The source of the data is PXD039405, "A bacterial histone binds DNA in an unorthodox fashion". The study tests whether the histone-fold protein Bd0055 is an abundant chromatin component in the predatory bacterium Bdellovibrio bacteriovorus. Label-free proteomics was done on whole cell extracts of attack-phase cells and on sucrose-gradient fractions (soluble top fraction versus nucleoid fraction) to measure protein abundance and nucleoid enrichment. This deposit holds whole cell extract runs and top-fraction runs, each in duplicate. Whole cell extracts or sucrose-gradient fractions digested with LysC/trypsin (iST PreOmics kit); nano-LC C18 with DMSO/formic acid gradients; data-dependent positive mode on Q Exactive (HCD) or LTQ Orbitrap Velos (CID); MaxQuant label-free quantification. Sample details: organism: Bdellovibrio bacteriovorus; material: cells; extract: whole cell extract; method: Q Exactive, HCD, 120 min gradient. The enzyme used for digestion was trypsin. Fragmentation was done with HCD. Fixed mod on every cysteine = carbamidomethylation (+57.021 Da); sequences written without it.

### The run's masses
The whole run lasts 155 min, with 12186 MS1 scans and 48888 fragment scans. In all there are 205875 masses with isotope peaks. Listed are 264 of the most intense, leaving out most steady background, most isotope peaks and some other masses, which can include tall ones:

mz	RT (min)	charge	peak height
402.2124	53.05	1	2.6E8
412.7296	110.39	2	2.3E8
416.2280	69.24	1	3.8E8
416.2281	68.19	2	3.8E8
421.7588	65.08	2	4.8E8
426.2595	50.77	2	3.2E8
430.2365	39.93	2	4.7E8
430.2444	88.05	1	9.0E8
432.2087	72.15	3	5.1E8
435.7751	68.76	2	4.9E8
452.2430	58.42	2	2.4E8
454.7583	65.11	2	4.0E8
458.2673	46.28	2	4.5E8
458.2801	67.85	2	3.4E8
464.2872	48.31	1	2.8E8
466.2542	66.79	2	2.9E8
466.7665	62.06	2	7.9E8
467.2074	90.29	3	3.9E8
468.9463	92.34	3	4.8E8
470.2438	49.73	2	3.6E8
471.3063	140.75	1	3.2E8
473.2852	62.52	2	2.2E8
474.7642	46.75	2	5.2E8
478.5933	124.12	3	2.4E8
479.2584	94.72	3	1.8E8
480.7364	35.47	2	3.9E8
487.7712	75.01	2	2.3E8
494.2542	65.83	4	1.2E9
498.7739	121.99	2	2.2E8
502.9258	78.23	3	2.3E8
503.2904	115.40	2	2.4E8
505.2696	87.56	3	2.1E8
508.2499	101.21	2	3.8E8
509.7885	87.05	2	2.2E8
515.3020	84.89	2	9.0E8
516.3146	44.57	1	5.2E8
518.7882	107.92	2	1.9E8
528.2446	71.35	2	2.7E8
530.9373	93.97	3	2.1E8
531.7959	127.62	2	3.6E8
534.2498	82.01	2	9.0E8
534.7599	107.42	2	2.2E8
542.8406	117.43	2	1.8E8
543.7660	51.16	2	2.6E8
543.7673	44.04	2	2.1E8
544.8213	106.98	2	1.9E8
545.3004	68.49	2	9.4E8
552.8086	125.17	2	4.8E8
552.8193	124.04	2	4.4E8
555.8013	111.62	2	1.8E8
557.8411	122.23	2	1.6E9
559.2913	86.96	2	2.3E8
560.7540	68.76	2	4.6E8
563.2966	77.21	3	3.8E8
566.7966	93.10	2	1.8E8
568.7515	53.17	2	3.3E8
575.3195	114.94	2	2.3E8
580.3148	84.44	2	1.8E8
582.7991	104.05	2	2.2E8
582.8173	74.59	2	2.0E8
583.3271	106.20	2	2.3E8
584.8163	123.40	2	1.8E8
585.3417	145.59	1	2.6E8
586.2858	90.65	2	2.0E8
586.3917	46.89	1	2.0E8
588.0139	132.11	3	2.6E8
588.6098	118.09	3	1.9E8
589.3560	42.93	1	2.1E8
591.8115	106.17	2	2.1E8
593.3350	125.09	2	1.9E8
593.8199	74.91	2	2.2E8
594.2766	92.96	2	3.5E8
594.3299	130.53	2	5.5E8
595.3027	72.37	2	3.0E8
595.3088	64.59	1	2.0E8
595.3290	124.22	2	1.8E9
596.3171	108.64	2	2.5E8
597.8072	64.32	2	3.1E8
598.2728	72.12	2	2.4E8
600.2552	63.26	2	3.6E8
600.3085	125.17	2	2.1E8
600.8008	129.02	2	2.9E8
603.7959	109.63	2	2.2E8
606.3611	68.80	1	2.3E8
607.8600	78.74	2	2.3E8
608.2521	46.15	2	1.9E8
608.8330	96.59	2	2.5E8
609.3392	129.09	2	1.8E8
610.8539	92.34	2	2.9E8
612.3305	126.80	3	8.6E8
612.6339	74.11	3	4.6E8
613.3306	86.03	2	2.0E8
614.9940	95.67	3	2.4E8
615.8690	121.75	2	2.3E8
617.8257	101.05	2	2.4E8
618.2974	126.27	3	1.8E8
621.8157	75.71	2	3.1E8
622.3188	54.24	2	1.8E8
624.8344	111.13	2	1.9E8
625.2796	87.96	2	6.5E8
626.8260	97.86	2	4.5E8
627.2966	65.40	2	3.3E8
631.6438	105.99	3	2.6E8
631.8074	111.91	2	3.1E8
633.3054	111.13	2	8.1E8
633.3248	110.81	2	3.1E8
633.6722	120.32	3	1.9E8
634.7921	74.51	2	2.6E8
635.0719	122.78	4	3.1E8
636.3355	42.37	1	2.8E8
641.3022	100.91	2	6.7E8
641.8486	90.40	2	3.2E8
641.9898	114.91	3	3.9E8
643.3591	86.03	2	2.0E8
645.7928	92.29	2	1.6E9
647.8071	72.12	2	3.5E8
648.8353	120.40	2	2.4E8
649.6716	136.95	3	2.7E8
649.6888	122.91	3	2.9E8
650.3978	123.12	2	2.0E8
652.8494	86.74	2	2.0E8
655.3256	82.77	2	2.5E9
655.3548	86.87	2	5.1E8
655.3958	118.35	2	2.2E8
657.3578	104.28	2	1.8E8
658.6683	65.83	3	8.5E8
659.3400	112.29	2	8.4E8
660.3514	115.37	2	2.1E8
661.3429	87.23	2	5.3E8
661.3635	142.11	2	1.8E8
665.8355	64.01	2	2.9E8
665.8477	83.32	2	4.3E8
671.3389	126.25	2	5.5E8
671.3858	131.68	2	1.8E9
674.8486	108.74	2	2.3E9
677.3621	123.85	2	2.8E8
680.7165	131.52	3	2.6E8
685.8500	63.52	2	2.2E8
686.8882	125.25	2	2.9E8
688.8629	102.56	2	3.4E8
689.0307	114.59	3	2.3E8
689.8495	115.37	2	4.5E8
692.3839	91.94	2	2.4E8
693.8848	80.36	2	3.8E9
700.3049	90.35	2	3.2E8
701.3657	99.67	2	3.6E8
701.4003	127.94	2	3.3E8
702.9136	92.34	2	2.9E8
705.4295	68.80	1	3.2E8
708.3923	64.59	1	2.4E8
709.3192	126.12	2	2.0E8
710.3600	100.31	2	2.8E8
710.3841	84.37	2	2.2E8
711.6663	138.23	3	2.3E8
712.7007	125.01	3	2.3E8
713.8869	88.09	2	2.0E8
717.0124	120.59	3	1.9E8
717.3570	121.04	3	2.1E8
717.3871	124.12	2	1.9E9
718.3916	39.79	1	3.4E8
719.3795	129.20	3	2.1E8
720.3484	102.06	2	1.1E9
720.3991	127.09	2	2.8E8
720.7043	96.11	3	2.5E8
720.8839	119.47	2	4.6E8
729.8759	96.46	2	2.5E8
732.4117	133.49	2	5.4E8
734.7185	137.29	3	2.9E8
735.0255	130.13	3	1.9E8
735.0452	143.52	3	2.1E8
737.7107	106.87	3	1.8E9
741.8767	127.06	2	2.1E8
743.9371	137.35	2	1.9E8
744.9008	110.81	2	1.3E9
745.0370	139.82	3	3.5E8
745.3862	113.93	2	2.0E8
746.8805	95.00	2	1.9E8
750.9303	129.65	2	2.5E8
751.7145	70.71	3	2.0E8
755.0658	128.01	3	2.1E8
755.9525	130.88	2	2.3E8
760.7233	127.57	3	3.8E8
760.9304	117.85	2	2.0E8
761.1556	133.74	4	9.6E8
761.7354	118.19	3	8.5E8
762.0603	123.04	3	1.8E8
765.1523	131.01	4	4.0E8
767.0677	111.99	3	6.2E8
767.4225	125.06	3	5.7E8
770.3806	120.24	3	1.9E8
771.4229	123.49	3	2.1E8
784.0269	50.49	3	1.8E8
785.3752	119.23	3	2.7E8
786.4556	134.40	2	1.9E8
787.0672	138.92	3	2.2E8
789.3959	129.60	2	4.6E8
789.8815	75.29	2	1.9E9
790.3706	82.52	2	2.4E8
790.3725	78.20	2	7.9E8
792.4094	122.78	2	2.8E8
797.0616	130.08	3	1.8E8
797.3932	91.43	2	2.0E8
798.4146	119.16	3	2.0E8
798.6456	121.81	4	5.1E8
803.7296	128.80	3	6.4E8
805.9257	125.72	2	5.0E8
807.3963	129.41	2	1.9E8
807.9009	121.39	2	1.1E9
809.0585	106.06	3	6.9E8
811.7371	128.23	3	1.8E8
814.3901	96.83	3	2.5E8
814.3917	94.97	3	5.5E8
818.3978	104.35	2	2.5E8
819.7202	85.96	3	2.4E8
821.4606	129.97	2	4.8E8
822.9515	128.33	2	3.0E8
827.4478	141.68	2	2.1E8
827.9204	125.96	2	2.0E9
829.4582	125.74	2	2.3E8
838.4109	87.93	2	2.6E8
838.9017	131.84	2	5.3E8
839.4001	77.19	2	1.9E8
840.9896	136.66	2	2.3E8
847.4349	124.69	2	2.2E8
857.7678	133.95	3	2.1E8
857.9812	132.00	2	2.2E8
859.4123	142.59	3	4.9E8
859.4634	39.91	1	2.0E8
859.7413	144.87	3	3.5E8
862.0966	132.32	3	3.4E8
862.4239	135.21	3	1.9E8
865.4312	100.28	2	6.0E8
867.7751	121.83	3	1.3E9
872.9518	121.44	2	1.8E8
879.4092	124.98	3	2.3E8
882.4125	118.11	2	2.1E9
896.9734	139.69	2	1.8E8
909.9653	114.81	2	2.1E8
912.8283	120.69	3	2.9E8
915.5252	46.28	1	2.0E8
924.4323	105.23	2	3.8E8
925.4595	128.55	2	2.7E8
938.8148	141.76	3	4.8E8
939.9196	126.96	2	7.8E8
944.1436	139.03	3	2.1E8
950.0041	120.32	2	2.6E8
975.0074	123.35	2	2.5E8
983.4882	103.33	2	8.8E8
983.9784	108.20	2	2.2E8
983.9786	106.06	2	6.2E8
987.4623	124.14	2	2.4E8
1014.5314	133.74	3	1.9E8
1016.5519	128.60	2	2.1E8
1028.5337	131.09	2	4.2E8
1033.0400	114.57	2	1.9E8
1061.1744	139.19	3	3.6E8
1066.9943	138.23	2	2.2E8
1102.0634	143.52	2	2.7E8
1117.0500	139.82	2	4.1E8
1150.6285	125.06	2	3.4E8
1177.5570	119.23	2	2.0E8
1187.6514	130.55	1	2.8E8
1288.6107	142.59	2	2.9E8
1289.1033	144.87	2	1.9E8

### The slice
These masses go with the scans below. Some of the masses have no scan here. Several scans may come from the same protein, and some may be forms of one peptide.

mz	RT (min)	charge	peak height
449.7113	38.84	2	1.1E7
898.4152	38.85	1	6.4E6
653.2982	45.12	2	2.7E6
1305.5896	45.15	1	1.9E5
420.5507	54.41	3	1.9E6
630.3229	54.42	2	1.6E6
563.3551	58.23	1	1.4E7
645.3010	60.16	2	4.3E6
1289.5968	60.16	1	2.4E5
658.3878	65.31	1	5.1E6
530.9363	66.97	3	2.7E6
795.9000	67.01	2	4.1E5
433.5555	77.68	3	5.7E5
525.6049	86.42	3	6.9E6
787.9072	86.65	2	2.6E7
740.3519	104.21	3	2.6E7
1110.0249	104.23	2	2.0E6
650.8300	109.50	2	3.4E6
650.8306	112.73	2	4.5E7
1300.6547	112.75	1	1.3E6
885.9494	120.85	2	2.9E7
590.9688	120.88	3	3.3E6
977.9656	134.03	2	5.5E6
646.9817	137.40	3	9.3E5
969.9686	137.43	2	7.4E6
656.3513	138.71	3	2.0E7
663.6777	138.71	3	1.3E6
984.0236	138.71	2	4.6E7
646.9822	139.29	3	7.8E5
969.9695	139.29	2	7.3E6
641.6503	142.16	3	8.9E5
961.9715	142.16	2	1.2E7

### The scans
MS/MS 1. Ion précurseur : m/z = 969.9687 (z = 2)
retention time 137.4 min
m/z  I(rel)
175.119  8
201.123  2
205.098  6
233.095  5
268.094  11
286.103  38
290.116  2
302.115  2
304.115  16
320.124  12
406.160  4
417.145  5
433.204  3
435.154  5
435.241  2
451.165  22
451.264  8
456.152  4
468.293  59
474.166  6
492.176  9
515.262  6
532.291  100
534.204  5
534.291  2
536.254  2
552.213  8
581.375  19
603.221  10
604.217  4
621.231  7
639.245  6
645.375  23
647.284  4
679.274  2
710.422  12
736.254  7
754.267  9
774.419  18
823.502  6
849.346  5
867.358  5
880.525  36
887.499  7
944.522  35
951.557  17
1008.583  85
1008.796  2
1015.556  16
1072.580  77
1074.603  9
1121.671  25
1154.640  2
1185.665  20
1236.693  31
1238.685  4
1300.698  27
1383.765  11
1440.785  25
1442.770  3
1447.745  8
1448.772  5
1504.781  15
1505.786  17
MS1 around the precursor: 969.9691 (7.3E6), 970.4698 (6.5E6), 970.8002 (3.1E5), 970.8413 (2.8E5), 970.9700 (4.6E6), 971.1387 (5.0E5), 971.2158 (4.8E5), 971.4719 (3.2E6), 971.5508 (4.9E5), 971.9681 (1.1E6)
Proposed sequence: DSTMGFDIGAGLEIPLM(+15.99)R (99%)
Source protein: Outer membrane protein beta-barrel domain-containing protein (Bd1946, Q6MLR1)
What each peak is: 175.12 y1, 205.10 int. GF, 233.10 int. TM, 286.10 b3-H2O, 290.12 int. TMG, 304.12 b3, 320.12 int. GFD, 417.15 b4-H2O, 435.15 b4, 435.24 y3, 451.17 int. MGFD, 468.29 y4-CH4SO, 474.17 b5-H2O, 492.18 b5, 515.26 y4-NH3, 532.29 y4, 581.38 y5-CH4SO, 621.23 b6-H2O, 639.25 b6, 645.38 y5, 710.42 y6-CH4SO, 736.25 b7-H2O, 754.27 b7, 774.42 y6, 823.50 y7-CH4SO, 849.35 b8-H2O, 867.36 b8, 880.53 y8-CH4SO, 887.50 y7, 944.52 y8, 951.56 y9-CH4SO, 1008.58 y10-CH4SO, 1015.56 y9, 1072.58 y10, 1121.67 y11-CH4SO, 1185.67 y11, 1236.69 y12-CH4SO, 1300.70 y12, 1383.77 y13-CH4SO, 1440.79 y14-CH4SO, 1447.75 y13, 1504.78 y14, 1505.79 y14 isotope

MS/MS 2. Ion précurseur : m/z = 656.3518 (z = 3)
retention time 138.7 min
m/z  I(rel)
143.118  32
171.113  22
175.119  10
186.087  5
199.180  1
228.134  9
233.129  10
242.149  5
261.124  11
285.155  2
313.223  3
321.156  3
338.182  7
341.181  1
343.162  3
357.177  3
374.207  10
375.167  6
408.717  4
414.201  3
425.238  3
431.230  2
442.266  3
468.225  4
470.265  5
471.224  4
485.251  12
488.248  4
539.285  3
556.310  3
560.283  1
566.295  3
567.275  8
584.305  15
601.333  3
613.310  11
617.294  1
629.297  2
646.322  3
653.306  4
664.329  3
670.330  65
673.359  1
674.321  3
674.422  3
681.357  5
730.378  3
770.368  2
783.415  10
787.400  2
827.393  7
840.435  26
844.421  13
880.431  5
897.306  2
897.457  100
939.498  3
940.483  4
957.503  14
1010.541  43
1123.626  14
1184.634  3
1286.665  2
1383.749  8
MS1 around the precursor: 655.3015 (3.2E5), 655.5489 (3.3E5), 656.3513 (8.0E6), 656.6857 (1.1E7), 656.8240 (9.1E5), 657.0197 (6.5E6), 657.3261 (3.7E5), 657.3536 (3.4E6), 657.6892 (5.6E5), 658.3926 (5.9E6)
Proposed sequence: GLADLNPYILGGLGQFYR (99%)
Source protein: Outer membrane protein beta-barrel domain-containing protein (Bd1946, Q6MLR1)
What each peak is: 143.12 a2, 171.11 b2, 175.12 y1, 186.09 int. GQ, 228.13 int. LN, 233.13 int. PY-CO, 242.15 b3, 261.12 int. PY, 285.16 int. GGLG, 321.16 y2-NH3, 338.18 y2, 343.16 int. DLN, 357.18 b4, 374.21 int. PYI, 375.17 int. NPY, 414.20 int. ADLN, 442.27 a5, 468.23 y3-NH3, 470.27 b5, 485.25 y3, 488.25 int. LNPY, 556.31 a6, 566.30 b6-H2O, 567.28 b6-NH3, 584.31 b6, 601.33 int. PYILGG, 613.31 y4, 653.31 y5-NH3, 664.33 b7-NH3, 670.33 y5, 681.36 b7, 783.42 y6, 827.39 b8-NH3, 840.44 y7, 844.42 b8, 880.43 y8-NH3, 897.46 y8, 939.50 b9-H2O, 940.48 b9-NH3, 957.50 b9, 1010.54 y9, 1123.63 y10, 1184.63 b12, 1383.75 y12

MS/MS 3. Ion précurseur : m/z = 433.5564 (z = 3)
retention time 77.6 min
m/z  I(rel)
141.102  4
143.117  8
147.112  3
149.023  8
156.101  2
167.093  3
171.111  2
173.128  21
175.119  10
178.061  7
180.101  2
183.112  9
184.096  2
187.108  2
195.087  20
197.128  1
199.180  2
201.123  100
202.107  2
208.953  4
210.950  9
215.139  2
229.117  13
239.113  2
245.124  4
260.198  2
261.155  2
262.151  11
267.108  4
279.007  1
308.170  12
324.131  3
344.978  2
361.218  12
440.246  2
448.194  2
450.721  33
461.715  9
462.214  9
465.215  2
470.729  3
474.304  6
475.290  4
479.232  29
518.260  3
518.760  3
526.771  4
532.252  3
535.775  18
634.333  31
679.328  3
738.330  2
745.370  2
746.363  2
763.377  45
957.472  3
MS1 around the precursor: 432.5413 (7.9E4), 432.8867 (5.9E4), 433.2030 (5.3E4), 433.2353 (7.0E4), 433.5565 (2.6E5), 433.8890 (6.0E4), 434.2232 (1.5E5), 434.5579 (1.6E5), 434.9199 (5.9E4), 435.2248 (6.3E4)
Proposed sequence: DLLGHECIVSR (99%)
Source protein: Transcriptional regulator, LysR family (lysR, Q6MPF3)
What each peak is: 143.12 int. LG-CO, 167.09 int. GH-CO, 171.11 int. LG, 175.12 y1, 187.11 int. VS, 195.09 int. GH, 201.12 a2, 229.12 b2, 239.11 int. HE-CO, 245.12 y2-NH3, 262.15 y2, 267.11 int. HE, 308.17 int. LGH, 324.13 int. GHE, 361.22 y3, 450.72 y7 2+, 474.30 y4, 479.23 y8 2+, 526.77 y9-H2O 2+, 535.78 y9 2+, 634.33 y5, 745.37 y6-H2O, 763.38 y6

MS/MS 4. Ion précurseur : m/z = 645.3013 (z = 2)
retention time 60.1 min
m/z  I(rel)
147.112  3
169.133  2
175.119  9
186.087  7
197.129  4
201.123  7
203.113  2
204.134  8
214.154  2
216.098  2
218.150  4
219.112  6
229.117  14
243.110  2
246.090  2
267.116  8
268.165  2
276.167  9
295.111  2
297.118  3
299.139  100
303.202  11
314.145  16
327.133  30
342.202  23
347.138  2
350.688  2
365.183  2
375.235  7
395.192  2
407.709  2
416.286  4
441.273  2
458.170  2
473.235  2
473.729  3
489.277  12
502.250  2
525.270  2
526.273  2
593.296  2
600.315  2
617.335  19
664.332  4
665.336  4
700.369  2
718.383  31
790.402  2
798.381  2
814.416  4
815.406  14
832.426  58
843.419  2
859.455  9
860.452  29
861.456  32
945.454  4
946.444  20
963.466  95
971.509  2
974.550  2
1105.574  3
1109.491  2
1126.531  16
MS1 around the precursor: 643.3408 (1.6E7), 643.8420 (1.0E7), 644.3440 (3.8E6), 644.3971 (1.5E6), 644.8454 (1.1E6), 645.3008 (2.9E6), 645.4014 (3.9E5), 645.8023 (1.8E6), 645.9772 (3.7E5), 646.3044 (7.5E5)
Proposed sequence: YYMNTQNVTR (99%)
Source protein: Outer membrane protein beta-barrel domain-containing protein (Bd1946, Q6MLR1)
What each peak is: 175.12 y1, 201.12 int. VT, 216.10 int. NT, 243.11 int. QN, 246.09 int. MN, 267.12 int. YM-CO, 276.17 y2, 295.11 int. YM, 299.14 a2, 327.13 b2, 347.14 int. MNT, 350.69 y6-H2O 2+, 375.24 y3, 407.71 y7-H2O 2+, 458.17 b3, 473.24 y8-H2O 2+, 489.28 y4, 600.32 y5-NH3, 617.34 y5, 700.37 y6-H2O, 718.38 y6, 814.42 y7-H2O, 815.41 y7-NH3, 832.43 y7, 945.45 y8-H2O, 946.44 y8-NH3, 963.47 y8, 1126.53 y9

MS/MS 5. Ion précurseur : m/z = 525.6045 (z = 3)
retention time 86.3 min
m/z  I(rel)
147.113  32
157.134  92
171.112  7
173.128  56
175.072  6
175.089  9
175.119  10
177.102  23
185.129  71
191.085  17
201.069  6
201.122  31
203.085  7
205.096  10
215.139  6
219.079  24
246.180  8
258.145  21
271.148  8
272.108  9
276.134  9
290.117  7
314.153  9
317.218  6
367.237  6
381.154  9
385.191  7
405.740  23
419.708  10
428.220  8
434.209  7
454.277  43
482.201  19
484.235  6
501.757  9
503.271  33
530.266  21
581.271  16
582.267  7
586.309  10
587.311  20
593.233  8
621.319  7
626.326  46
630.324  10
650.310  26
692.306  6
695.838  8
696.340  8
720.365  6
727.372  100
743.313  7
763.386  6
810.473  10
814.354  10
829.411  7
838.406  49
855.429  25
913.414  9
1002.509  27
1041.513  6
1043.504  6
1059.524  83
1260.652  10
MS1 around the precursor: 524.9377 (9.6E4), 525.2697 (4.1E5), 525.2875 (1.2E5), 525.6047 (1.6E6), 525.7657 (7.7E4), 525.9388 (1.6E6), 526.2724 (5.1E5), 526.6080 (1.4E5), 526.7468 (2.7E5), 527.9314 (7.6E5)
Proposed sequence: LAMSLGFQTGDHAVK (99%)
Source protein: Outer membrane protein beta-barrel domain-containing protein (Bd1946, Q6MLR1)
What each peak is: 147.11 y1, 157.13 a2, 171.11 int. LG, 173.13 int. SL-CO, 175.09 int. AM-CO, 177.10 int. GF-CO, 185.13 b2, 191.09 int. MS-CO, 201.07 int. MS-H2O, 201.12 int. SL, 203.09 int. AM, 205.10 int. GF, 219.08 int. MS, 246.18 y2, 258.15 int. SLG, 272.11 int. AMS-H2O, 276.13 int. FQ, 290.12 int. AMS, 317.22 y3, 381.15 int. GDHA, 385.19 b4-H2O, 419.71 y8-NH3 2+, 428.22 y8 2+, 454.28 y4, 501.76 y9 2+, 530.27 y10 2+, 621.32 y12-H2O 2+, 626.33 y6, 630.32 y12 2+, 695.84 y13 2+, 696.34 y13 2+ isotope, 727.37 y7, 838.41 y8-NH3, 855.43 y8, 1002.51 y9, 1041.51 y10-H2O, 1059.52 y10

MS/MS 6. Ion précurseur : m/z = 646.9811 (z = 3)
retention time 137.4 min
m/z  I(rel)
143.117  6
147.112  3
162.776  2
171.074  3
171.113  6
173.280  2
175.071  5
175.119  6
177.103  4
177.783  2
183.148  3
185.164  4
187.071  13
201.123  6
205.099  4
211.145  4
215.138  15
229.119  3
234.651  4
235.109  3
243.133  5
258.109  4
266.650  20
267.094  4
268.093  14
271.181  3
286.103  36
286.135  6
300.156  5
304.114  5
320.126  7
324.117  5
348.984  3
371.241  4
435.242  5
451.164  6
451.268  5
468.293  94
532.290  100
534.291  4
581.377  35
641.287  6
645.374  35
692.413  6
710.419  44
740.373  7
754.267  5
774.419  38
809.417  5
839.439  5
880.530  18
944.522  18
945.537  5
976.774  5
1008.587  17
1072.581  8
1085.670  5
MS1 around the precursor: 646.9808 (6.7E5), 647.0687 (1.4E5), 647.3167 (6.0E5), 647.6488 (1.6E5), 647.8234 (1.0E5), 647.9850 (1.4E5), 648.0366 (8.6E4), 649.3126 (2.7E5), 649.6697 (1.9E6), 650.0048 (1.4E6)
The same neutral mass as scan 1, at another charge and at about the same time. Shared peaks include that scan's b7, y1, y3, y4, y5, y6, y8 and y10.
Proposed sequence: DSTMGFDIGAGLEIPLM(+15.99)R (99%)
Source protein: Outer membrane protein beta-barrel domain-containing protein (Bd1946, Q6MLR1)
What each peak is: 143.12 int. IG-CO, 171.11 int. IG, 175.07 a2, 175.12 y1, 177.10 int. GF-CO, 183.15 int. IP-CO, 201.12 int. DI-CO, 205.10 int. GF, 211.15 int. IP, 215.14 int. LE-CO, 229.12 int. DI, 234.65 y4-CH4SO 2+, 243.13 int. LE, 266.65 y4 2+, 286.10 b3-H2O, 300.16 int. GLE, 304.11 b3, 320.13 int. STM, 371.24 y3-CH4SO, 435.24 y3, 451.16 int. MGFD, 468.29 y4-CH4SO, 532.29 y4, 581.38 y5-CH4SO, 645.37 y5, 710.42 y6-CH4SO, 754.27 b7, 774.42 y6, 880.53 y8-CH4SO, 944.52 y8, 1008.59 y10-CH4SO, 1072.58 y10

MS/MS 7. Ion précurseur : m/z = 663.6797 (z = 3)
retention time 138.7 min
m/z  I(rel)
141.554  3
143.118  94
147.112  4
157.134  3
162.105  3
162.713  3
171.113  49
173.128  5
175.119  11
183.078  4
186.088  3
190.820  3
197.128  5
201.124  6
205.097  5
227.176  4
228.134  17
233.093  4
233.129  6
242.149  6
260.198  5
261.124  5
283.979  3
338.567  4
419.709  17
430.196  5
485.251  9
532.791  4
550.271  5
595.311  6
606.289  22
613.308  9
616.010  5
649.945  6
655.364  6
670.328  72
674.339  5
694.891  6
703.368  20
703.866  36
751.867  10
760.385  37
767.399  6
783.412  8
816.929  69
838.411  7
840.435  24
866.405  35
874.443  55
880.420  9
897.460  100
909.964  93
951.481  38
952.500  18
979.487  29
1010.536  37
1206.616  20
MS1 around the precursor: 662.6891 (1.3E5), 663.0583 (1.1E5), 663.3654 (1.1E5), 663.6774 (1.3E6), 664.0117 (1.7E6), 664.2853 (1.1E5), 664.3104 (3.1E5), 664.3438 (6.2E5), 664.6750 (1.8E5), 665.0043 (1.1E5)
Proposed sequence: not identified

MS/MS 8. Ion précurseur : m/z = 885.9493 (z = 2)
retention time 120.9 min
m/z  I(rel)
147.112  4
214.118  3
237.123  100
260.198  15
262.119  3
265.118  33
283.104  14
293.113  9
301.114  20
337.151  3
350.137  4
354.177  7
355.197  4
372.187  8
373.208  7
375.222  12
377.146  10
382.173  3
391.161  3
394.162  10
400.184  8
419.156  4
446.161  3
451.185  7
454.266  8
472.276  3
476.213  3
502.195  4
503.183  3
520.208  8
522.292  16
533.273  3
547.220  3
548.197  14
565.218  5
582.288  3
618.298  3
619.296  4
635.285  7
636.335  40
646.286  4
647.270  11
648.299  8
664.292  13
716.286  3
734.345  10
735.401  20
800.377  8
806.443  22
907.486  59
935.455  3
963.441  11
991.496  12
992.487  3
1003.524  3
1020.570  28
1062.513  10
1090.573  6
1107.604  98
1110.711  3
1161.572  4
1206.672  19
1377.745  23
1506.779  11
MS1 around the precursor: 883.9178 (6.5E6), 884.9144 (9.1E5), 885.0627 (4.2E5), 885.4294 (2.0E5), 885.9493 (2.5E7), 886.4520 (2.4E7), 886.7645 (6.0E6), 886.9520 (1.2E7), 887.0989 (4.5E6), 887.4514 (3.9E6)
Proposed sequence: TYEGNVSITAVNFDLK (99%)
Source protein: Outer membrane protein beta-barrel domain-containing protein (Bd1946, Q6MLR1)
What each peak is: 147.11 y1, 214.12 int. NV, 237.12 a2, 260.20 y2, 262.12 int. NF, 265.12 b2, 283.10 int. EGN-H2O, 293.11 int. YE, 301.11 int. EGN, 350.14 int. YEG, 373.21 int. SITA, 375.22 y3, 377.15 int. NFD, 394.16 b3, 400.18 int. EGNV, 451.19 b4, 476.21 int. VNFD, 522.29 y4, 547.22 b5-H2O, 548.20 b5-NH3, 565.22 b5, 636.34 y5, 646.29 b6-H2O, 647.27 b6-NH3, 664.29 b6, 735.40 y6, 806.44 y7, 907.49 y8, 1020.57 y9, 1090.57 y10-NH3, 1107.60 y10, 1206.67 y11, 1377.75 y13, 1506.78 y14

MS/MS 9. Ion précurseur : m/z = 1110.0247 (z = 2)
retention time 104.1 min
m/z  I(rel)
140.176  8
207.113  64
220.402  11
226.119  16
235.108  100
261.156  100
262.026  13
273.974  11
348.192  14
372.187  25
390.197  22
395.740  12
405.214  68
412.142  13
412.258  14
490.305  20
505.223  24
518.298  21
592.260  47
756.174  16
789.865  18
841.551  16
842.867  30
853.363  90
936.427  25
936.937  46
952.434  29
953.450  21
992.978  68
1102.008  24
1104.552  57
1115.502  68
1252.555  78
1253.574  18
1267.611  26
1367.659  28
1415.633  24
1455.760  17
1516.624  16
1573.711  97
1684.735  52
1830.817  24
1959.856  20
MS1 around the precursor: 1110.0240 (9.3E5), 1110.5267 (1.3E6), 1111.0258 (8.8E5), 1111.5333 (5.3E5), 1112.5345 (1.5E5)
Proposed sequence: AYLGLQGTYHYVNFSDENK (95%)
Source protein: Outer membrane protein beta-barrel domain-containing protein (Bd1946, Q6MLR1)
What each peak is: 207.11 a2, 235.11 b2, 261.16 y2, 348.19 b3, 372.19 y3-H2O, 390.20 y3, 405.21 b4, 412.26 int. LGLQ, 490.31 a5, 505.22 y4, 518.30 b5, 592.26 y5, 842.87 y14-NH3 2+, 853.36 y7, 936.43 y16 2+, 936.94 y16 2+ isotope, 952.43 y8, 992.98 y17 2+, 1104.55 b10, 1115.50 y9, 1252.56 y10, 1267.61 b11, 1415.63 y11, 1573.71 y13, 1684.74 y14-NH3

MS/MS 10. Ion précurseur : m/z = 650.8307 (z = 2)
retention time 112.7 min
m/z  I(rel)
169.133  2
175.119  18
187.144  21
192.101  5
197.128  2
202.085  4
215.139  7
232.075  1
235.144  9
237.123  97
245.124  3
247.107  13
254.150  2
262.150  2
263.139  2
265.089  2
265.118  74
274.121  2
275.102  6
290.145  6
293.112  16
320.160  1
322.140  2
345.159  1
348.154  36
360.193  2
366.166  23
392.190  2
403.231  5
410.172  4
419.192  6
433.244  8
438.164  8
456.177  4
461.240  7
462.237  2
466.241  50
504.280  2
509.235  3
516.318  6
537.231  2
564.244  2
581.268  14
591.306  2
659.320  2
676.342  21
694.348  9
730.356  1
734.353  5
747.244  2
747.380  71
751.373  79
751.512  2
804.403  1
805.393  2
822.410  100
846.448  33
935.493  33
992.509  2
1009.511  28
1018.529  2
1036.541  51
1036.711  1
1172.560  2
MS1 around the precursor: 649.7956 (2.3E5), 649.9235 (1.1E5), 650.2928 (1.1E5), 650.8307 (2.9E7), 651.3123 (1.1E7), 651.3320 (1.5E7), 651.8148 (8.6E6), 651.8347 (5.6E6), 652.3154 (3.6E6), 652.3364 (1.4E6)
Proposed sequence: TYTIAGLDGFSR (99%)
Source protein: Outer membrane protein beta-barrel domain-containing protein (Bd1946, Q6MLR1)
What each peak is: 175.12 y1, 187.14 int. TI-CO, 197.13 int. TI-H2O, 215.14 int. TI, 237.12 a2, 245.12 y2-NH3, 247.11 b2-H2O, 262.15 y2, 265.12 b2, 348.15 b3-H2O, 366.17 b3, 392.19 y3-NH3, 461.24 b4-H2O, 466.24 y4, 564.24 y5-NH3, 581.27 y5, 591.31 y11-H2O 2+, 676.34 y6-H2O, 694.35 y6, 734.35 y7-NH3, 751.37 y7, 804.40 y8-H2O, 822.41 y8, 935.49 y9, 1018.53 y10-H2O, 1036.54 y10
Likely also present: EYYVACLIDR (2+, m/z 651.32): 290.15 y2, 293.11 b2, 403.23 y3, 456.18 b3, 747.38 y6, 846.45 y7, 1009.51 y8

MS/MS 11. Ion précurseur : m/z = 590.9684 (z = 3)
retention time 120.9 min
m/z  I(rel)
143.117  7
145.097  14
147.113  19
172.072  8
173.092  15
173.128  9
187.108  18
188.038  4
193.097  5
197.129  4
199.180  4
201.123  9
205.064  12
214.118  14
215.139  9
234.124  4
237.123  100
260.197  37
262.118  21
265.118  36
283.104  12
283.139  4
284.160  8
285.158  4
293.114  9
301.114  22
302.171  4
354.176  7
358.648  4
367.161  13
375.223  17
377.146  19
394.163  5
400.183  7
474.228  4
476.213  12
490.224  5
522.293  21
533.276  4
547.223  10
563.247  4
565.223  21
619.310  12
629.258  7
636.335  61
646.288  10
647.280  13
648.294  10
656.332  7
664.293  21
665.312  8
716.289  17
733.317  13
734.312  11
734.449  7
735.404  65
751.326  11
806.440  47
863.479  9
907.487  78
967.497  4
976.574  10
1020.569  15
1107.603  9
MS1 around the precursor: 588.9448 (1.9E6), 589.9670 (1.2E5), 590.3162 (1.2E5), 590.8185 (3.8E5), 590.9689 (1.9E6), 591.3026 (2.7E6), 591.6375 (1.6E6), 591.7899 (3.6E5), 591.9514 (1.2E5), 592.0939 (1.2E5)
The same neutral mass as scan 8, in a different charge state and at about the same time. Recurring here: that scan's y3, y4, y5, y6, y7, y8, y9 and y10.
Proposed sequence: TYEGNVSITAVNFDLK (99%)
Source protein: Outer membrane protein beta-barrel domain-containing protein (Bd1946, Q6MLR1)
What each peak is: 145.10 int. TA-CO, 147.11 y1, 172.07 int. GN, 173.09 int. TA, 173.13 int. SI-CO, 187.11 int. VS, 197.13 int. IT-H2O, 201.12 int. SI, 214.12 int. NV, 215.14 int. IT, 234.12 int. NF-CO, 237.12 a2, 260.20 y2, 262.12 int. NF, 265.12 b2, 283.10 int. EGN-H2O, 284.16 int. SIT-H2O, 285.16 int. AVN, 293.11 int. YE, 301.11 int. EGN, 302.17 int. SIT, 375.22 y3, 377.15 int. NFD, 394.16 b3, 400.18 int. EGNV, 476.21 int. VNFD, 522.29 y4, 565.22 b5, 619.31 y5-NH3, 636.34 y5, 646.29 b6-H2O, 664.29 b6, 733.32 b7-H2O, 735.40 y6, 751.33 b7, 806.44 y7, 907.49 y8, 1020.57 y9, 1107.60 y10

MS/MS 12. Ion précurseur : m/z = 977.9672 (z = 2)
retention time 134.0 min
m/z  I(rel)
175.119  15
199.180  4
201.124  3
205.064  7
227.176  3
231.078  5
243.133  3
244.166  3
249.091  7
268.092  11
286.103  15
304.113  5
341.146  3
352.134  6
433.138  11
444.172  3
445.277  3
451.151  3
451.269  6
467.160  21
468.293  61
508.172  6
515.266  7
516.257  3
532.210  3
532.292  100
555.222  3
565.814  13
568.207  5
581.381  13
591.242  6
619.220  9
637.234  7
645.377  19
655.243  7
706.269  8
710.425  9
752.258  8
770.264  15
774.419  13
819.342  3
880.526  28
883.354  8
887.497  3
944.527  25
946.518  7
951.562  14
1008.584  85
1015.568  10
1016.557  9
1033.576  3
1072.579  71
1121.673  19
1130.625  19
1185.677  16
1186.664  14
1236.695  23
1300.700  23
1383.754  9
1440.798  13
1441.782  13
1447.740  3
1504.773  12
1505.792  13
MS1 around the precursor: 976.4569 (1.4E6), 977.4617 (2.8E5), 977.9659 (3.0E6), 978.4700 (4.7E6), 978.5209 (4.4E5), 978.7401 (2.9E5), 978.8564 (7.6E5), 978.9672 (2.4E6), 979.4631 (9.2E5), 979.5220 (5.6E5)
Against scan 1, this peptide measures about 16.00 Da heavier. Shared peaks include that scan's y7, y8, y9, y10, y11, y12, y13 and y14. Moved by the same mass: that scan's b4 to 451.15, b5 to 508.17, b6 to 655.24, b7 to 770.26, b8 to 883.35.
Proposed sequence: DSTM(+15.99)GFDIGAGLEIPLM(+15.99)R (99%)
Source protein: Outer membrane protein beta-barrel domain-containing protein (Bd1946, Q6MLR1)
What each peak is: 175.12 y1, 205.06 int. M(+15.99)G, 231.08 int. TM(+15.99)-H2O, 243.13 int. LE, 249.09 int. TM(+15.99), 286.10 b3-H2O, 304.11 b3, 352.13 int. M(+15.99)GF, 433.14 b4-H2O, 444.17 b5-CH4SO, 451.15 b4, 467.16 int. M(+15.99)GFD, 468.29 y4-CH4SO, 508.17 b5, 515.27 y4-NH3, 532.29 y4, 581.38 y5-CH4SO, 591.24 b6-CH4SO, 637.23 b6-H2O, 645.38 y5, 655.24 b6, 706.27 b7-CH4SO, 710.43 y6-CH4SO, 752.26 b7-H2O, 770.26 b7, 774.42 y6, 880.53 y8-CH4SO, 883.35 b8, 887.50 y7, 944.53 y8, 951.56 y9-CH4SO, 1008.58 y10-CH4SO, 1015.57 y9, 1072.58 y10, 1121.67 y11-CH4SO, 1185.68 y11, 1236.70 y12-CH4SO, 1300.70 y12, 1447.74 y13, 1504.77 y14

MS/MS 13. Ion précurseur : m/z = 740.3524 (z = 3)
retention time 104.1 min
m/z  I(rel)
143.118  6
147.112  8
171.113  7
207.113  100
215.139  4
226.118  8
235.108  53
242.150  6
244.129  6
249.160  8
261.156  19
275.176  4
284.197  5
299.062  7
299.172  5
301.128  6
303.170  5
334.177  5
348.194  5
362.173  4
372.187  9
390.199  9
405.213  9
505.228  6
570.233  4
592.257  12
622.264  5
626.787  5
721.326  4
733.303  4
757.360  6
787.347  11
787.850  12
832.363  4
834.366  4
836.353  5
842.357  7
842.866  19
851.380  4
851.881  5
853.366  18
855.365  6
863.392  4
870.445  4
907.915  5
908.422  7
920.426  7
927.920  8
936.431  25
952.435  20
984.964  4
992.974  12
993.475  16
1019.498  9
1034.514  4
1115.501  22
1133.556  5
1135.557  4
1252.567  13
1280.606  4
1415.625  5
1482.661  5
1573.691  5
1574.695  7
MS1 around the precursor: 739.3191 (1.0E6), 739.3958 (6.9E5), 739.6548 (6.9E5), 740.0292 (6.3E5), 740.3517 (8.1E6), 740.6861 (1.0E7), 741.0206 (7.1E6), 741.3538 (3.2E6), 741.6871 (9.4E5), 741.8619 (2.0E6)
Same neutral mass as scan 9, in a different charge state and at about the same time. Shared peaks include that scan's y7, y8, y9, y10, y11, y13, y16 2+ and y17 2+.
Proposed sequence: AYLGLQGTYHYVNFSDENK (95%)
Source protein: Outer membrane protein beta-barrel domain-containing protein (Bd1946, Q6MLR1)
What each peak is: 143.12 int. LG-CO, 147.11 y1, 171.11 int. LG, 207.11 a2, 235.11 b2, 242.15 int. LQ, 244.13 y2-NH3, 261.16 y2, 284.20 int. LGL, 299.17 int. GLQ, 301.13 int. YH, 334.18 int. YLG, 348.19 b3, 372.19 y3-H2O, 390.20 y3, 405.21 b4, 505.23 y4, 592.26 y5, 626.79 y10 2+, 787.35 y13 2+, 787.85 y13 2+ isotope, 842.87 y14-NH3 2+, 851.38 y14 2+, 851.88 y14 2+ isotope, 853.37 y7, 907.92 y15 2+, 908.42 y15 2+ isotope, 927.92 y16-NH3 2+, 936.43 y16 2+, 952.44 y8, 992.97 y17 2+, 993.48 y17 2+ isotope, 1115.50 y9, 1252.57 y10, 1415.63 y11, 1573.69 y13, 1574.70 y13 isotope

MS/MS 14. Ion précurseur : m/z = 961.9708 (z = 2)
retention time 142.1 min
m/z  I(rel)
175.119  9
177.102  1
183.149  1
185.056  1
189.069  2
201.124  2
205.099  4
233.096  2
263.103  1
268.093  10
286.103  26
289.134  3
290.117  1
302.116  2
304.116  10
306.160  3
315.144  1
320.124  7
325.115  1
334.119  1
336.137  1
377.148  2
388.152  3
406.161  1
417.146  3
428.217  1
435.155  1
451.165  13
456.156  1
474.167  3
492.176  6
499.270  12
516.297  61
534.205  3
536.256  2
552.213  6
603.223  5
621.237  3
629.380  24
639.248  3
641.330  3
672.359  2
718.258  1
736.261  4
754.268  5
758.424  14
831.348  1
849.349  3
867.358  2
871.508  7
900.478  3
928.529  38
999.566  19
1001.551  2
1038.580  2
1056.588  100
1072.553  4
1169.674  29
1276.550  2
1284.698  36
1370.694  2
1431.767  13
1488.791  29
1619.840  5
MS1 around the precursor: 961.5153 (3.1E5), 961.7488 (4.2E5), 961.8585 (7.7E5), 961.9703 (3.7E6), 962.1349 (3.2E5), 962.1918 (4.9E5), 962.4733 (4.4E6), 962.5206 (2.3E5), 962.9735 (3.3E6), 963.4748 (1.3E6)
Against scan 6, this peptide measures about 15.99 Da lighter. Shared peaks include scan 6's b3, b7 and y1. Moved by the same mass: that scan's y4 to 516.30, y5 to 629.38, y6 to 758.42, y8 to 928.53, y10 to 1056.59.
Proposed sequence: DSTMGFDIGAGLEIPLMR (99%)
Source protein: Outer membrane protein beta-barrel domain-containing protein (Bd1946, Q6MLR1)
What each peak is: 175.12 y1, 177.10 int. GF-CO, 185.06 b2-H2O, 189.07 int. MG, 205.10 int. GF, 233.10 int. TM, 263.10 int. FD, 286.10 b3-H2O, 289.13 y2-NH3, 290.12 int. TMG, 304.12 b3, 306.16 y2, 320.12 int. GFD, 336.14 int. MGF, 377.15 int. STMG, 417.15 b4-H2O, 435.16 b4, 451.17 int. MGFD, 474.17 b5-H2O, 492.18 b5, 499.27 y4-NH3, 516.30 y4, 621.24 b6-H2O, 629.38 y5, 639.25 b6, 736.26 b7-H2O, 754.27 b7, 758.42 y6, 849.35 b8-H2O, 867.36 b8, 871.51 y7, 928.53 y8, 999.57 y9, 1038.58 y10-H2O, 1056.59 y10, 1169.67 y11, 1276.55 b13-H2O, 1284.70 y12, 1431.77 y13, 1488.79 y14, 1619.84 y15

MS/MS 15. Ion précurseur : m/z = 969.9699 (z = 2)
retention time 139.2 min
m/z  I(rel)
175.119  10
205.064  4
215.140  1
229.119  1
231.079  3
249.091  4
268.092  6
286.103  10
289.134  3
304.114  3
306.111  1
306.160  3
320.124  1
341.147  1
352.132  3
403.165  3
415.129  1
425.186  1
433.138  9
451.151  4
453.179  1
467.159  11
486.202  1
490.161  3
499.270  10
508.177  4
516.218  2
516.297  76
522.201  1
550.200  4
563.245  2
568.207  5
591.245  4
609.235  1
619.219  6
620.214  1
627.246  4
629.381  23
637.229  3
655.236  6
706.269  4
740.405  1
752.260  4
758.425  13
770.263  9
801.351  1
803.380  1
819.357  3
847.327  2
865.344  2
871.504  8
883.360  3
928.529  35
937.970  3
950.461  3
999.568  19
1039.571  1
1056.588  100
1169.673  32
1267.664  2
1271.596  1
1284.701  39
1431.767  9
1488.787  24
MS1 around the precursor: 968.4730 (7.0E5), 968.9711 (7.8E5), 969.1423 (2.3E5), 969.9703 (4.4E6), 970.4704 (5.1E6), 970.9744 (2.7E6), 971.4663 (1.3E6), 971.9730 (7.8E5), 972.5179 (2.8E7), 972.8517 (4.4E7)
Relative to scan 12, the neutral mass is about 15.99 Da lighter. Shared peaks include that scan's b3, b4, b5, b6, b7, b8 and y1. Shifted by that mass: that scan's y4 to 516.30, y5 to 629.38, y6 to 758.43, y7 to 871.50, y8 to 928.53.
Proposed sequence: DSTM(+15.99)GFDIGAGLEIPLMR (99%)
Source protein: Outer membrane protein beta-barrel domain-containing protein (Bd1946, Q6MLR1)
What each peak is: 175.12 y1, 205.06 int. M(+15.99)G, 229.12 int. DI, 231.08 int. TM(+15.99)-H2O, 249.09 int. TM(+15.99), 286.10 b3-H2O, 289.13 y2-NH3, 304.11 b3, 306.11 int. TM(+15.99)G, 306.16 y2, 320.12 int. GFD, 352.13 int. M(+15.99)GF, 433.14 b4-H2O, 451.15 b4, 453.18 int. TM(+15.99)GF, 467.16 int. M(+15.99)GFD, 490.16 b5-H2O, 499.27 y4-NH3, 508.18 b5, 516.30 y4, 591.25 b6-CH4SO, 627.25 a6, 629.38 y5, 637.23 b6-H2O, 655.24 b6, 706.27 b7-CH4SO, 752.26 b7-H2O, 758.43 y6, 770.26 b7, 819.36 b8-CH4SO, 865.34 b8-H2O, 871.50 y7, 883.36 b8, 928.53 y8, 937.97 precursor-CH4SO 2+, 999.57 y9, 1039.57 y10-NH3, 1056.59 y10, 1169.67 y11, 1267.66 y12-NH3, 1284.70 y12, 1431.77 y13, 1488.79 y14

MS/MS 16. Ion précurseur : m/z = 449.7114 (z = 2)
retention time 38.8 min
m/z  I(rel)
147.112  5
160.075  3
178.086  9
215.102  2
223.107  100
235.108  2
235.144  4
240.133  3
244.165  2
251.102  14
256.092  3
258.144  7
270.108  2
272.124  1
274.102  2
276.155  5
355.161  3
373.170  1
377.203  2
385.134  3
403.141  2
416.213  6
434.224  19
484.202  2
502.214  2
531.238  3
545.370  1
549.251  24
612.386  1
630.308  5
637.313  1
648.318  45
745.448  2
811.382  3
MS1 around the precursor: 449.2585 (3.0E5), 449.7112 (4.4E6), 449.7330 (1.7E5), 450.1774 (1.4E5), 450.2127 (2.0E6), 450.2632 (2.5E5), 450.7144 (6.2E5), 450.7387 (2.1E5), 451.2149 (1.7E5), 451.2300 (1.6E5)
Proposed sequence: SYVDGTEK (99%)
Source protein: Outer membrane protein beta-barrel domain-containing protein (Bd1946, Q6MLR1)
What each peak is: 147.11 y1, 215.10 int. VD, 223.11 a2, 251.10 b2, 256.09 int. DGT-H2O, 258.14 y2-H2O, 272.12 int. VDG, 274.10 int. DGT, 276.16 y2, 373.17 int. VDGT, 377.20 y3, 416.21 y4-H2O, 434.22 y4, 531.24 y5-H2O, 549.25 y5, 630.31 y6-H2O, 648.32 y6, 811.38 y7

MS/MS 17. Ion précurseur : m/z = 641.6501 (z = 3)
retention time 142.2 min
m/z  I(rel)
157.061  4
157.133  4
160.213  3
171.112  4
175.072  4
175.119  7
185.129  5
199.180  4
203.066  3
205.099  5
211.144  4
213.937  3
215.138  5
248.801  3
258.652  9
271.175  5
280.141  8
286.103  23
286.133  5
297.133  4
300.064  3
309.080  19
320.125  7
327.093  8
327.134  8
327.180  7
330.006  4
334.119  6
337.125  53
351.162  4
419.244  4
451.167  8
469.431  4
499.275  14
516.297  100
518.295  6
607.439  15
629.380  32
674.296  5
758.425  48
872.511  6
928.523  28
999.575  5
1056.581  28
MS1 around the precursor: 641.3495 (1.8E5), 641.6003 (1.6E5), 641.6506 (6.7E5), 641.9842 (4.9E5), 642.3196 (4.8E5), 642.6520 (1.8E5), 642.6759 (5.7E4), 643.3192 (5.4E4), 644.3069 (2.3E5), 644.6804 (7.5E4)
Same neutral mass as scan 14, at another charge and at about the same time. The peaks in common include scan 14's y1, y4, y5, y6, y8, y9 and y10.
Proposed sequence: DSTMGFDIGAGLEIPLMR (99%)
Source protein: Outer membrane protein beta-barrel domain-containing protein (Bd1946, Q6MLR1)
What each peak is: 171.11 int. IG, 175.07 a2, 175.12 y1, 203.07 b2, 205.10 int. GF, 211.14 int. IP, 258.65 y4 2+, 286.10 b3-H2O, 320.13 int. STM, 419.24 y3, 451.17 int. MGFD, 499.28 y4-NH3, 516.30 y4, 629.38 y5, 758.43 y6, 928.52 y8, 999.58 y9, 1056.58 y10

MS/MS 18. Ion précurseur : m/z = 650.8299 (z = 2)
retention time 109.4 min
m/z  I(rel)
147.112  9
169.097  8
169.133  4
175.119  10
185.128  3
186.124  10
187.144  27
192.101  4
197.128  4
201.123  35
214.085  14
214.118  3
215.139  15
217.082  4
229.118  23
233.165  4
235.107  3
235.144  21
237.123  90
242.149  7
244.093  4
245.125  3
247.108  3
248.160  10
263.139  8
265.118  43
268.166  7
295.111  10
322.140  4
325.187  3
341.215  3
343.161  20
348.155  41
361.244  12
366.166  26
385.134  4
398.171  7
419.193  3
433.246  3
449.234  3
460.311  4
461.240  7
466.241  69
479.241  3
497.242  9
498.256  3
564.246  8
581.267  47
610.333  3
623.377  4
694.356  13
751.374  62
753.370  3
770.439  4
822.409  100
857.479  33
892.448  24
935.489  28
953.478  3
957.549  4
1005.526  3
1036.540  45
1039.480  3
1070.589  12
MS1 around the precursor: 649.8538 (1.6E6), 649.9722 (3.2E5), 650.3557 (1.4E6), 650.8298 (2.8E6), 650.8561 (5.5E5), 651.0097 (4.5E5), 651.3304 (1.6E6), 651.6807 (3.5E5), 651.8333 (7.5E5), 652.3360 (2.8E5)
The same precursor as scan 10, but 3 min earlier. Recurring here: scan 10's y1, y4, y5, y6, y7, y8, y9 and y10.
Proposed sequence: TYTIAGLDGFSR (99%)
Source protein: Outer membrane protein beta-barrel domain-containing protein (Bd1946, Q6MLR1)
What each peak is: 175.12 y1, 185.13 int. IA, 187.14 int. TI-CO, 197.13 int. TI-H2O, 215.14 int. TI, 235.11 int. FS, 237.12 a2, 242.15 int. IAG, 245.13 y2-NH3, 247.11 b2-H2O, 265.12 b2, 348.16 b3-H2O, 366.17 b3, 461.24 b4-H2O, 466.24 y4, 564.25 y5-NH3, 581.27 y5, 694.36 y6, 751.37 y7, 822.41 y8, 892.45 b9, 935.49 y9, 1036.54 y10
Likely also present: VENVSFYVLTK (2+, m/z 649.85): 147.11 y1, 229.12 b2, 248.16 y2, 343.16 b3, 361.24 y3, 460.31 y4, 623.38 y5, 770.44 y6, 857.48 y7, 1070.59 y9

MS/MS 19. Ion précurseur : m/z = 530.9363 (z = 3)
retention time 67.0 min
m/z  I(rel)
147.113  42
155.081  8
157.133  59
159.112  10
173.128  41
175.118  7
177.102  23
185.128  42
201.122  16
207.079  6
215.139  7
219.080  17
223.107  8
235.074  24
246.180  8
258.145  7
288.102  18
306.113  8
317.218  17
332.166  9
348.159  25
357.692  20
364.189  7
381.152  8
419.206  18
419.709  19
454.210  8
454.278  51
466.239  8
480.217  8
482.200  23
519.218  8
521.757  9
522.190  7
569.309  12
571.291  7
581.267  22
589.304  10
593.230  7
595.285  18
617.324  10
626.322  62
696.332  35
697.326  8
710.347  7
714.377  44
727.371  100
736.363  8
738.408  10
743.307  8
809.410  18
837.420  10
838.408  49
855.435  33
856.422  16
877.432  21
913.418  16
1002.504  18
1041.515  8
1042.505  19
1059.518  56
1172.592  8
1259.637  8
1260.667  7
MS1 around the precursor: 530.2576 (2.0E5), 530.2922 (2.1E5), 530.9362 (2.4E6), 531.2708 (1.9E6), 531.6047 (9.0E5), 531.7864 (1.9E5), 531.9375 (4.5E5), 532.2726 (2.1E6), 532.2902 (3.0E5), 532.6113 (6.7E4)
Against scan 5, the neutral mass is about 16.00 Da heavier. The peaks in common include scan 5's y2, y3, y4, y6, y7, y8, y9 and y10.
Proposed sequence: LAM(+15.99)SLGFQTGDHAVK (99%)
Source protein: Outer membrane protein beta-barrel domain-containing protein (Bd1946, Q6MLR1)
What each peak is: 147.11 y1, 157.13 a2, 159.11 y3 2+, 173.13 int. SL-CO, 185.13 b2, 201.12 int. SL, 207.08 int. M(+15.99)S-CO, 219.08 int. AM(+15.99), 235.07 int. M(+15.99)S, 246.18 y2, 258.15 int. SLG, 288.10 int. AM(+15.99)S-H2O, 306.11 int. AM(+15.99)S, 317.22 y3, 332.17 b3, 348.16 int. M(+15.99)SL, 364.19 y7 2+, 381.15 int. GDHA, 419.21 y8-H2O 2+, 419.71 y8-NH3 2+, 454.28 y4, 521.76 y10-NH3 2+, 569.31 y5, 571.29 b6-H2O, 589.30 b6, 626.32 y6, 710.35 y7-NH3, 727.37 y7, 736.36 b7, 837.42 y8-H2O, 838.41 y8-NH3, 855.44 y8, 1002.50 y9, 1041.52 y10-H2O, 1042.51 y10-NH3, 1059.52 y10, 1172.59 y11, 1259.64 y12

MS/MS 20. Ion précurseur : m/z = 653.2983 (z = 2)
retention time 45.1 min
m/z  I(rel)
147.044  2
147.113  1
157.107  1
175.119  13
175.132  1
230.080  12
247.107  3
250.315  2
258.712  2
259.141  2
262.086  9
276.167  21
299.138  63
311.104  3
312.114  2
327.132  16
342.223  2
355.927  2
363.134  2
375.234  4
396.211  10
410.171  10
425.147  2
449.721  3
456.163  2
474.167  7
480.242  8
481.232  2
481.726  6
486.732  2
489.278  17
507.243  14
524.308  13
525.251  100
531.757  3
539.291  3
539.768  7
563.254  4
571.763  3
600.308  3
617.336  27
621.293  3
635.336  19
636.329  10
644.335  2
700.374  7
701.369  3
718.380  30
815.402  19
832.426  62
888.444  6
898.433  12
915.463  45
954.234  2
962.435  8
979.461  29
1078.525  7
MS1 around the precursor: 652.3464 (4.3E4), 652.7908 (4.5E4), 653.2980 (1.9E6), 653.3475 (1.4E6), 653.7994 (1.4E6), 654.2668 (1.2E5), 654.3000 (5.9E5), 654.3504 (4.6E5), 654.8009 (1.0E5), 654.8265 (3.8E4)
Relative to scan 4, this peptide measures about 15.99 Da heavier. The peaks in common include scan 4's b2, y1, y2, y3, y4, y5, y6 and y7. Moved by the same mass: that scan's b3 to 474.17, y8 to 979.46.
Proposed sequence: YYM(+15.99)NTQNVTR (99%)
Source protein: Outer membrane protein beta-barrel domain-containing protein (Bd1946, Q6MLR1)
What each peak is: 157.11 y1-H2O, 175.12 y1, 259.14 y2-NH3, 262.09 int. M(+15.99)N, 276.17 y2, 299.14 a2, 311.10 int. YM(+15.99), 327.13 b2, 363.13 int. M(+15.99)NT, 375.23 y3, 410.17 b3-CH4SO, 425.15 int. YM(+15.99)N, 456.16 b3-H2O, 474.17 b3, 481.23 y8-H2O 2+, 481.73 y8-NH3 2+, 489.28 y4, 539.77 y9-CH4SO 2+, 563.25 y9-NH3 2+, 571.76 y9 2+, 600.31 y5-NH3, 617.34 y5, 700.37 y6-H2O, 718.38 y6, 815.40 y7-NH3, 832.43 y7, 915.46 y8-CH4SO, 962.44 y8-NH3, 979.46 y8, 1078.53 y9-CH4SO

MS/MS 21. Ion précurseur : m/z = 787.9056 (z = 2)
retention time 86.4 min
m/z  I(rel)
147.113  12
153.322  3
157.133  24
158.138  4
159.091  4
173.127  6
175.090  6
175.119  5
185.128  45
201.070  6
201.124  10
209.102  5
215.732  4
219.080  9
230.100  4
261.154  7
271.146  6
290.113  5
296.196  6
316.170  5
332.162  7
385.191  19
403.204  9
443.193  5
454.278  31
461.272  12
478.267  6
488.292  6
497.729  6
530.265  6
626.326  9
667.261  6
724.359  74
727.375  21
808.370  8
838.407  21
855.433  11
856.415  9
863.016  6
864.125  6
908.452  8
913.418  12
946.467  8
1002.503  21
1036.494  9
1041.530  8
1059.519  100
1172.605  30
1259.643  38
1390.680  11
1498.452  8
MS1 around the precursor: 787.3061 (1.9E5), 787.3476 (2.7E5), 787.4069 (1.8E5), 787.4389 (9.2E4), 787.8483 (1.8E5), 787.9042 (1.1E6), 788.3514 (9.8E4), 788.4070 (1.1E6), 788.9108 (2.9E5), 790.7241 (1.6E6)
Same neutral mass as scan 5, at another charge and at about the same time. Shared peaks include that scan's y1, y4, y6, y7, y8, y9, y10 and y10 2+.
Proposed sequence: LAMSLGFQTGDHAVK (99%)
Source protein: Outer membrane protein beta-barrel domain-containing protein (Bd1946, Q6MLR1)
What each peak is: 147.11 y1, 157.13 a2, 158.14 a2 isotope, 173.13 int. SL-CO, 185.13 b2, 201.07 int. MS-H2O, 201.12 int. SL, 209.10 int. HA, 219.08 int. MS, 316.17 b3, 332.16 int. MSL, 385.19 b4-H2O, 403.20 b4, 454.28 y4, 530.27 y10 2+, 626.33 y6, 727.38 y7, 838.41 y8-NH3, 855.43 y8, 1002.50 y9, 1059.52 y10, 1172.61 y11, 1259.64 y12, 1390.68 y13

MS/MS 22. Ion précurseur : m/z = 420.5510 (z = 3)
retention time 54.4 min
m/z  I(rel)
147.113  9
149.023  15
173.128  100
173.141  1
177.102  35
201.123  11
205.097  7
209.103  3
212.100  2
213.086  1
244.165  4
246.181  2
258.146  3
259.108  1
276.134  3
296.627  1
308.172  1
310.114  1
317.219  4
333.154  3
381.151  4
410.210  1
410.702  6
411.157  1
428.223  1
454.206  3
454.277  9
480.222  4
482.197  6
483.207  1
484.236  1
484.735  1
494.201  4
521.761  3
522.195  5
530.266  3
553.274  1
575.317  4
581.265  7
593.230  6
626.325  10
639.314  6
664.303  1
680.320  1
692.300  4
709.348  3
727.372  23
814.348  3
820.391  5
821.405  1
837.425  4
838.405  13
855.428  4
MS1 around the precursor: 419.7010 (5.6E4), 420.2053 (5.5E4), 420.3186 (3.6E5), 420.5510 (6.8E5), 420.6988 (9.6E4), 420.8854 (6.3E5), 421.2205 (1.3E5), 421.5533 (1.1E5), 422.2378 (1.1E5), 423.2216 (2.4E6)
Against scan 5, this peptide measures about 315.16 Da lighter. Shared peaks include that scan's y2, y3, y4, y6, y7, y8, y8 2+ and y10 2+.
Proposed sequence: SLGFQTGDHAVK (99%)
Source protein: Outer membrane protein beta-barrel domain-containing protein (Bd1946, Q6MLR1)
What each peak is: 147.11 y1, 173.13 a2, 177.10 int. GF-CO, 201.12 b2, 205.10 int. GF, 209.10 int. HA, 246.18 y2, 258.15 b3, 276.13 int. FQ, 308.17 int. HAV, 310.11 int. GDH, 317.22 y3, 333.15 int. GFQ, 381.15 int. GDHA, 428.22 y8 2+, 454.28 y4, 530.27 y10 2+, 626.33 y6, 727.37 y7, 837.43 y8-H2O, 838.41 y8-NH3, 855.43 y8

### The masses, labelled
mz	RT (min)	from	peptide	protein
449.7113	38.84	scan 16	SYVDGTEK	Outer membrane protein beta-barrel domain-containing protein (Q6MLR1)
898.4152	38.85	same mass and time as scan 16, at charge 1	SYVDGTEK	Outer membrane protein beta-barrel domain-containing protein (Q6MLR1)
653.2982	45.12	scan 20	YYM(+15.99)NTQNVTR	Outer membrane protein beta-barrel domain-containing protein (Q6MLR1)
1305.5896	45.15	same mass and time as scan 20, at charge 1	YYM(+15.99)NTQNVTR	Outer membrane protein beta-barrel domain-containing protein (Q6MLR1)
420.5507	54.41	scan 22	SLGFQTGDHAVK	Outer membrane protein beta-barrel domain-containing protein (Q6MLR1)
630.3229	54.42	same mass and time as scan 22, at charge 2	SLGFQTGDHAVK	Outer membrane protein beta-barrel domain-containing protein (Q6MLR1)
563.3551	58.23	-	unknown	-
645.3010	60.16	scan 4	YYMNTQNVTR	Outer membrane protein beta-barrel domain-containing protein (Q6MLR1)
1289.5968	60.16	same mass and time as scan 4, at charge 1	YYMNTQNVTR	Outer membrane protein beta-barrel domain-containing protein (Q6MLR1)
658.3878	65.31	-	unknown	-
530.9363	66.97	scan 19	LAM(+15.99)SLGFQTGDHAVK	Outer membrane protein beta-barrel domain-containing protein (Q6MLR1)
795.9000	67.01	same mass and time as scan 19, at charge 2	LAM(+15.99)SLGFQTGDHAVK	Outer membrane protein beta-barrel domain-containing protein (Q6MLR1)
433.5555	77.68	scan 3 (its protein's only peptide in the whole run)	DLLGHECIVSR	lysR (rests on one peptide)
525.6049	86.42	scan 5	LAMSLGFQTGDHAVK	Outer membrane protein beta-barrel domain-containing protein (Q6MLR1)
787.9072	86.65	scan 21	LAMSLGFQTGDHAVK	Outer membrane protein beta-barrel domain-containing protein (Q6MLR1)
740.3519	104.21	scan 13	AYLGLQGTYHYVNFSDENK	Outer membrane protein beta-barrel domain-containing protein (Q6MLR1)
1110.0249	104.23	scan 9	AYLGLQGTYHYVNFSDENK	Outer membrane protein beta-barrel domain-containing protein (Q6MLR1)
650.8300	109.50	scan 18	TYTIAGLDGFSR	Outer membrane protein beta-barrel domain-containing protein (Q6MLR1)
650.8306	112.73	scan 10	TYTIAGLDGFSR	Outer membrane protein beta-barrel domain-containing protein (Q6MLR1)
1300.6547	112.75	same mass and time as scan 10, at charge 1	TYTIAGLDGFSR	Outer membrane protein beta-barrel domain-containing protein (Q6MLR1)
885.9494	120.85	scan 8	TYEGNVSITAVNFDLK	Outer membrane protein beta-barrel domain-containing protein (Q6MLR1)
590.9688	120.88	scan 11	TYEGNVSITAVNFDLK	Outer membrane protein beta-barrel domain-containing protein (Q6MLR1)
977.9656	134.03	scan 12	DSTM(+15.99)GFDIGAGLEIPLM(+15.99)R	Outer membrane protein beta-barrel domain-containing protein (Q6MLR1)
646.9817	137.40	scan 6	DSTMGFDIGAGLEIPLM(+15.99)R	Outer membrane protein beta-barrel domain-containing protein (Q6MLR1)
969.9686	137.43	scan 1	DSTMGFDIGAGLEIPLM(+15.99)R	Outer membrane protein beta-barrel domain-containing protein (Q6MLR1)
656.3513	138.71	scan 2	GLADLNPYILGGLGQFYR	Outer membrane protein beta-barrel domain-containing protein (Q6MLR1)
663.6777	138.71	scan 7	unknown	-
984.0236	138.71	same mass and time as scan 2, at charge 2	GLADLNPYILGGLGQFYR	Outer membrane protein beta-barrel domain-containing protein (Q6MLR1)
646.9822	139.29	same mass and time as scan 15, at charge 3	DSTM(+15.99)GFDIGAGLEIPLMR	Outer membrane protein beta-barrel domain-containing protein (Q6MLR1)
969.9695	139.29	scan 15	DSTM(+15.99)GFDIGAGLEIPLMR	Outer membrane protein beta-barrel domain-containing protein (Q6MLR1)
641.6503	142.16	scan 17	DSTMGFDIGAGLEIPLMR	Outer membrane protein beta-barrel domain-containing protein (Q6MLR1)
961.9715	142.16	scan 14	DSTMGFDIGAGLEIPLMR	Outer membrane protein beta-barrel domain-containing protein (Q6MLR1)

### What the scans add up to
- Scans 1, 2, 4, 5, 6, 8, 9, 10, 11, 12, 13, 14, 15, 16, 17, 18, 19, 20, 21 and 22: 9 peptides of Outer membrane protein beta-barrel domain-containing protein (Bd1946, Q6MLR1). These scans cover residues 111-125, 134-207 and 210-236 of its 256 residues.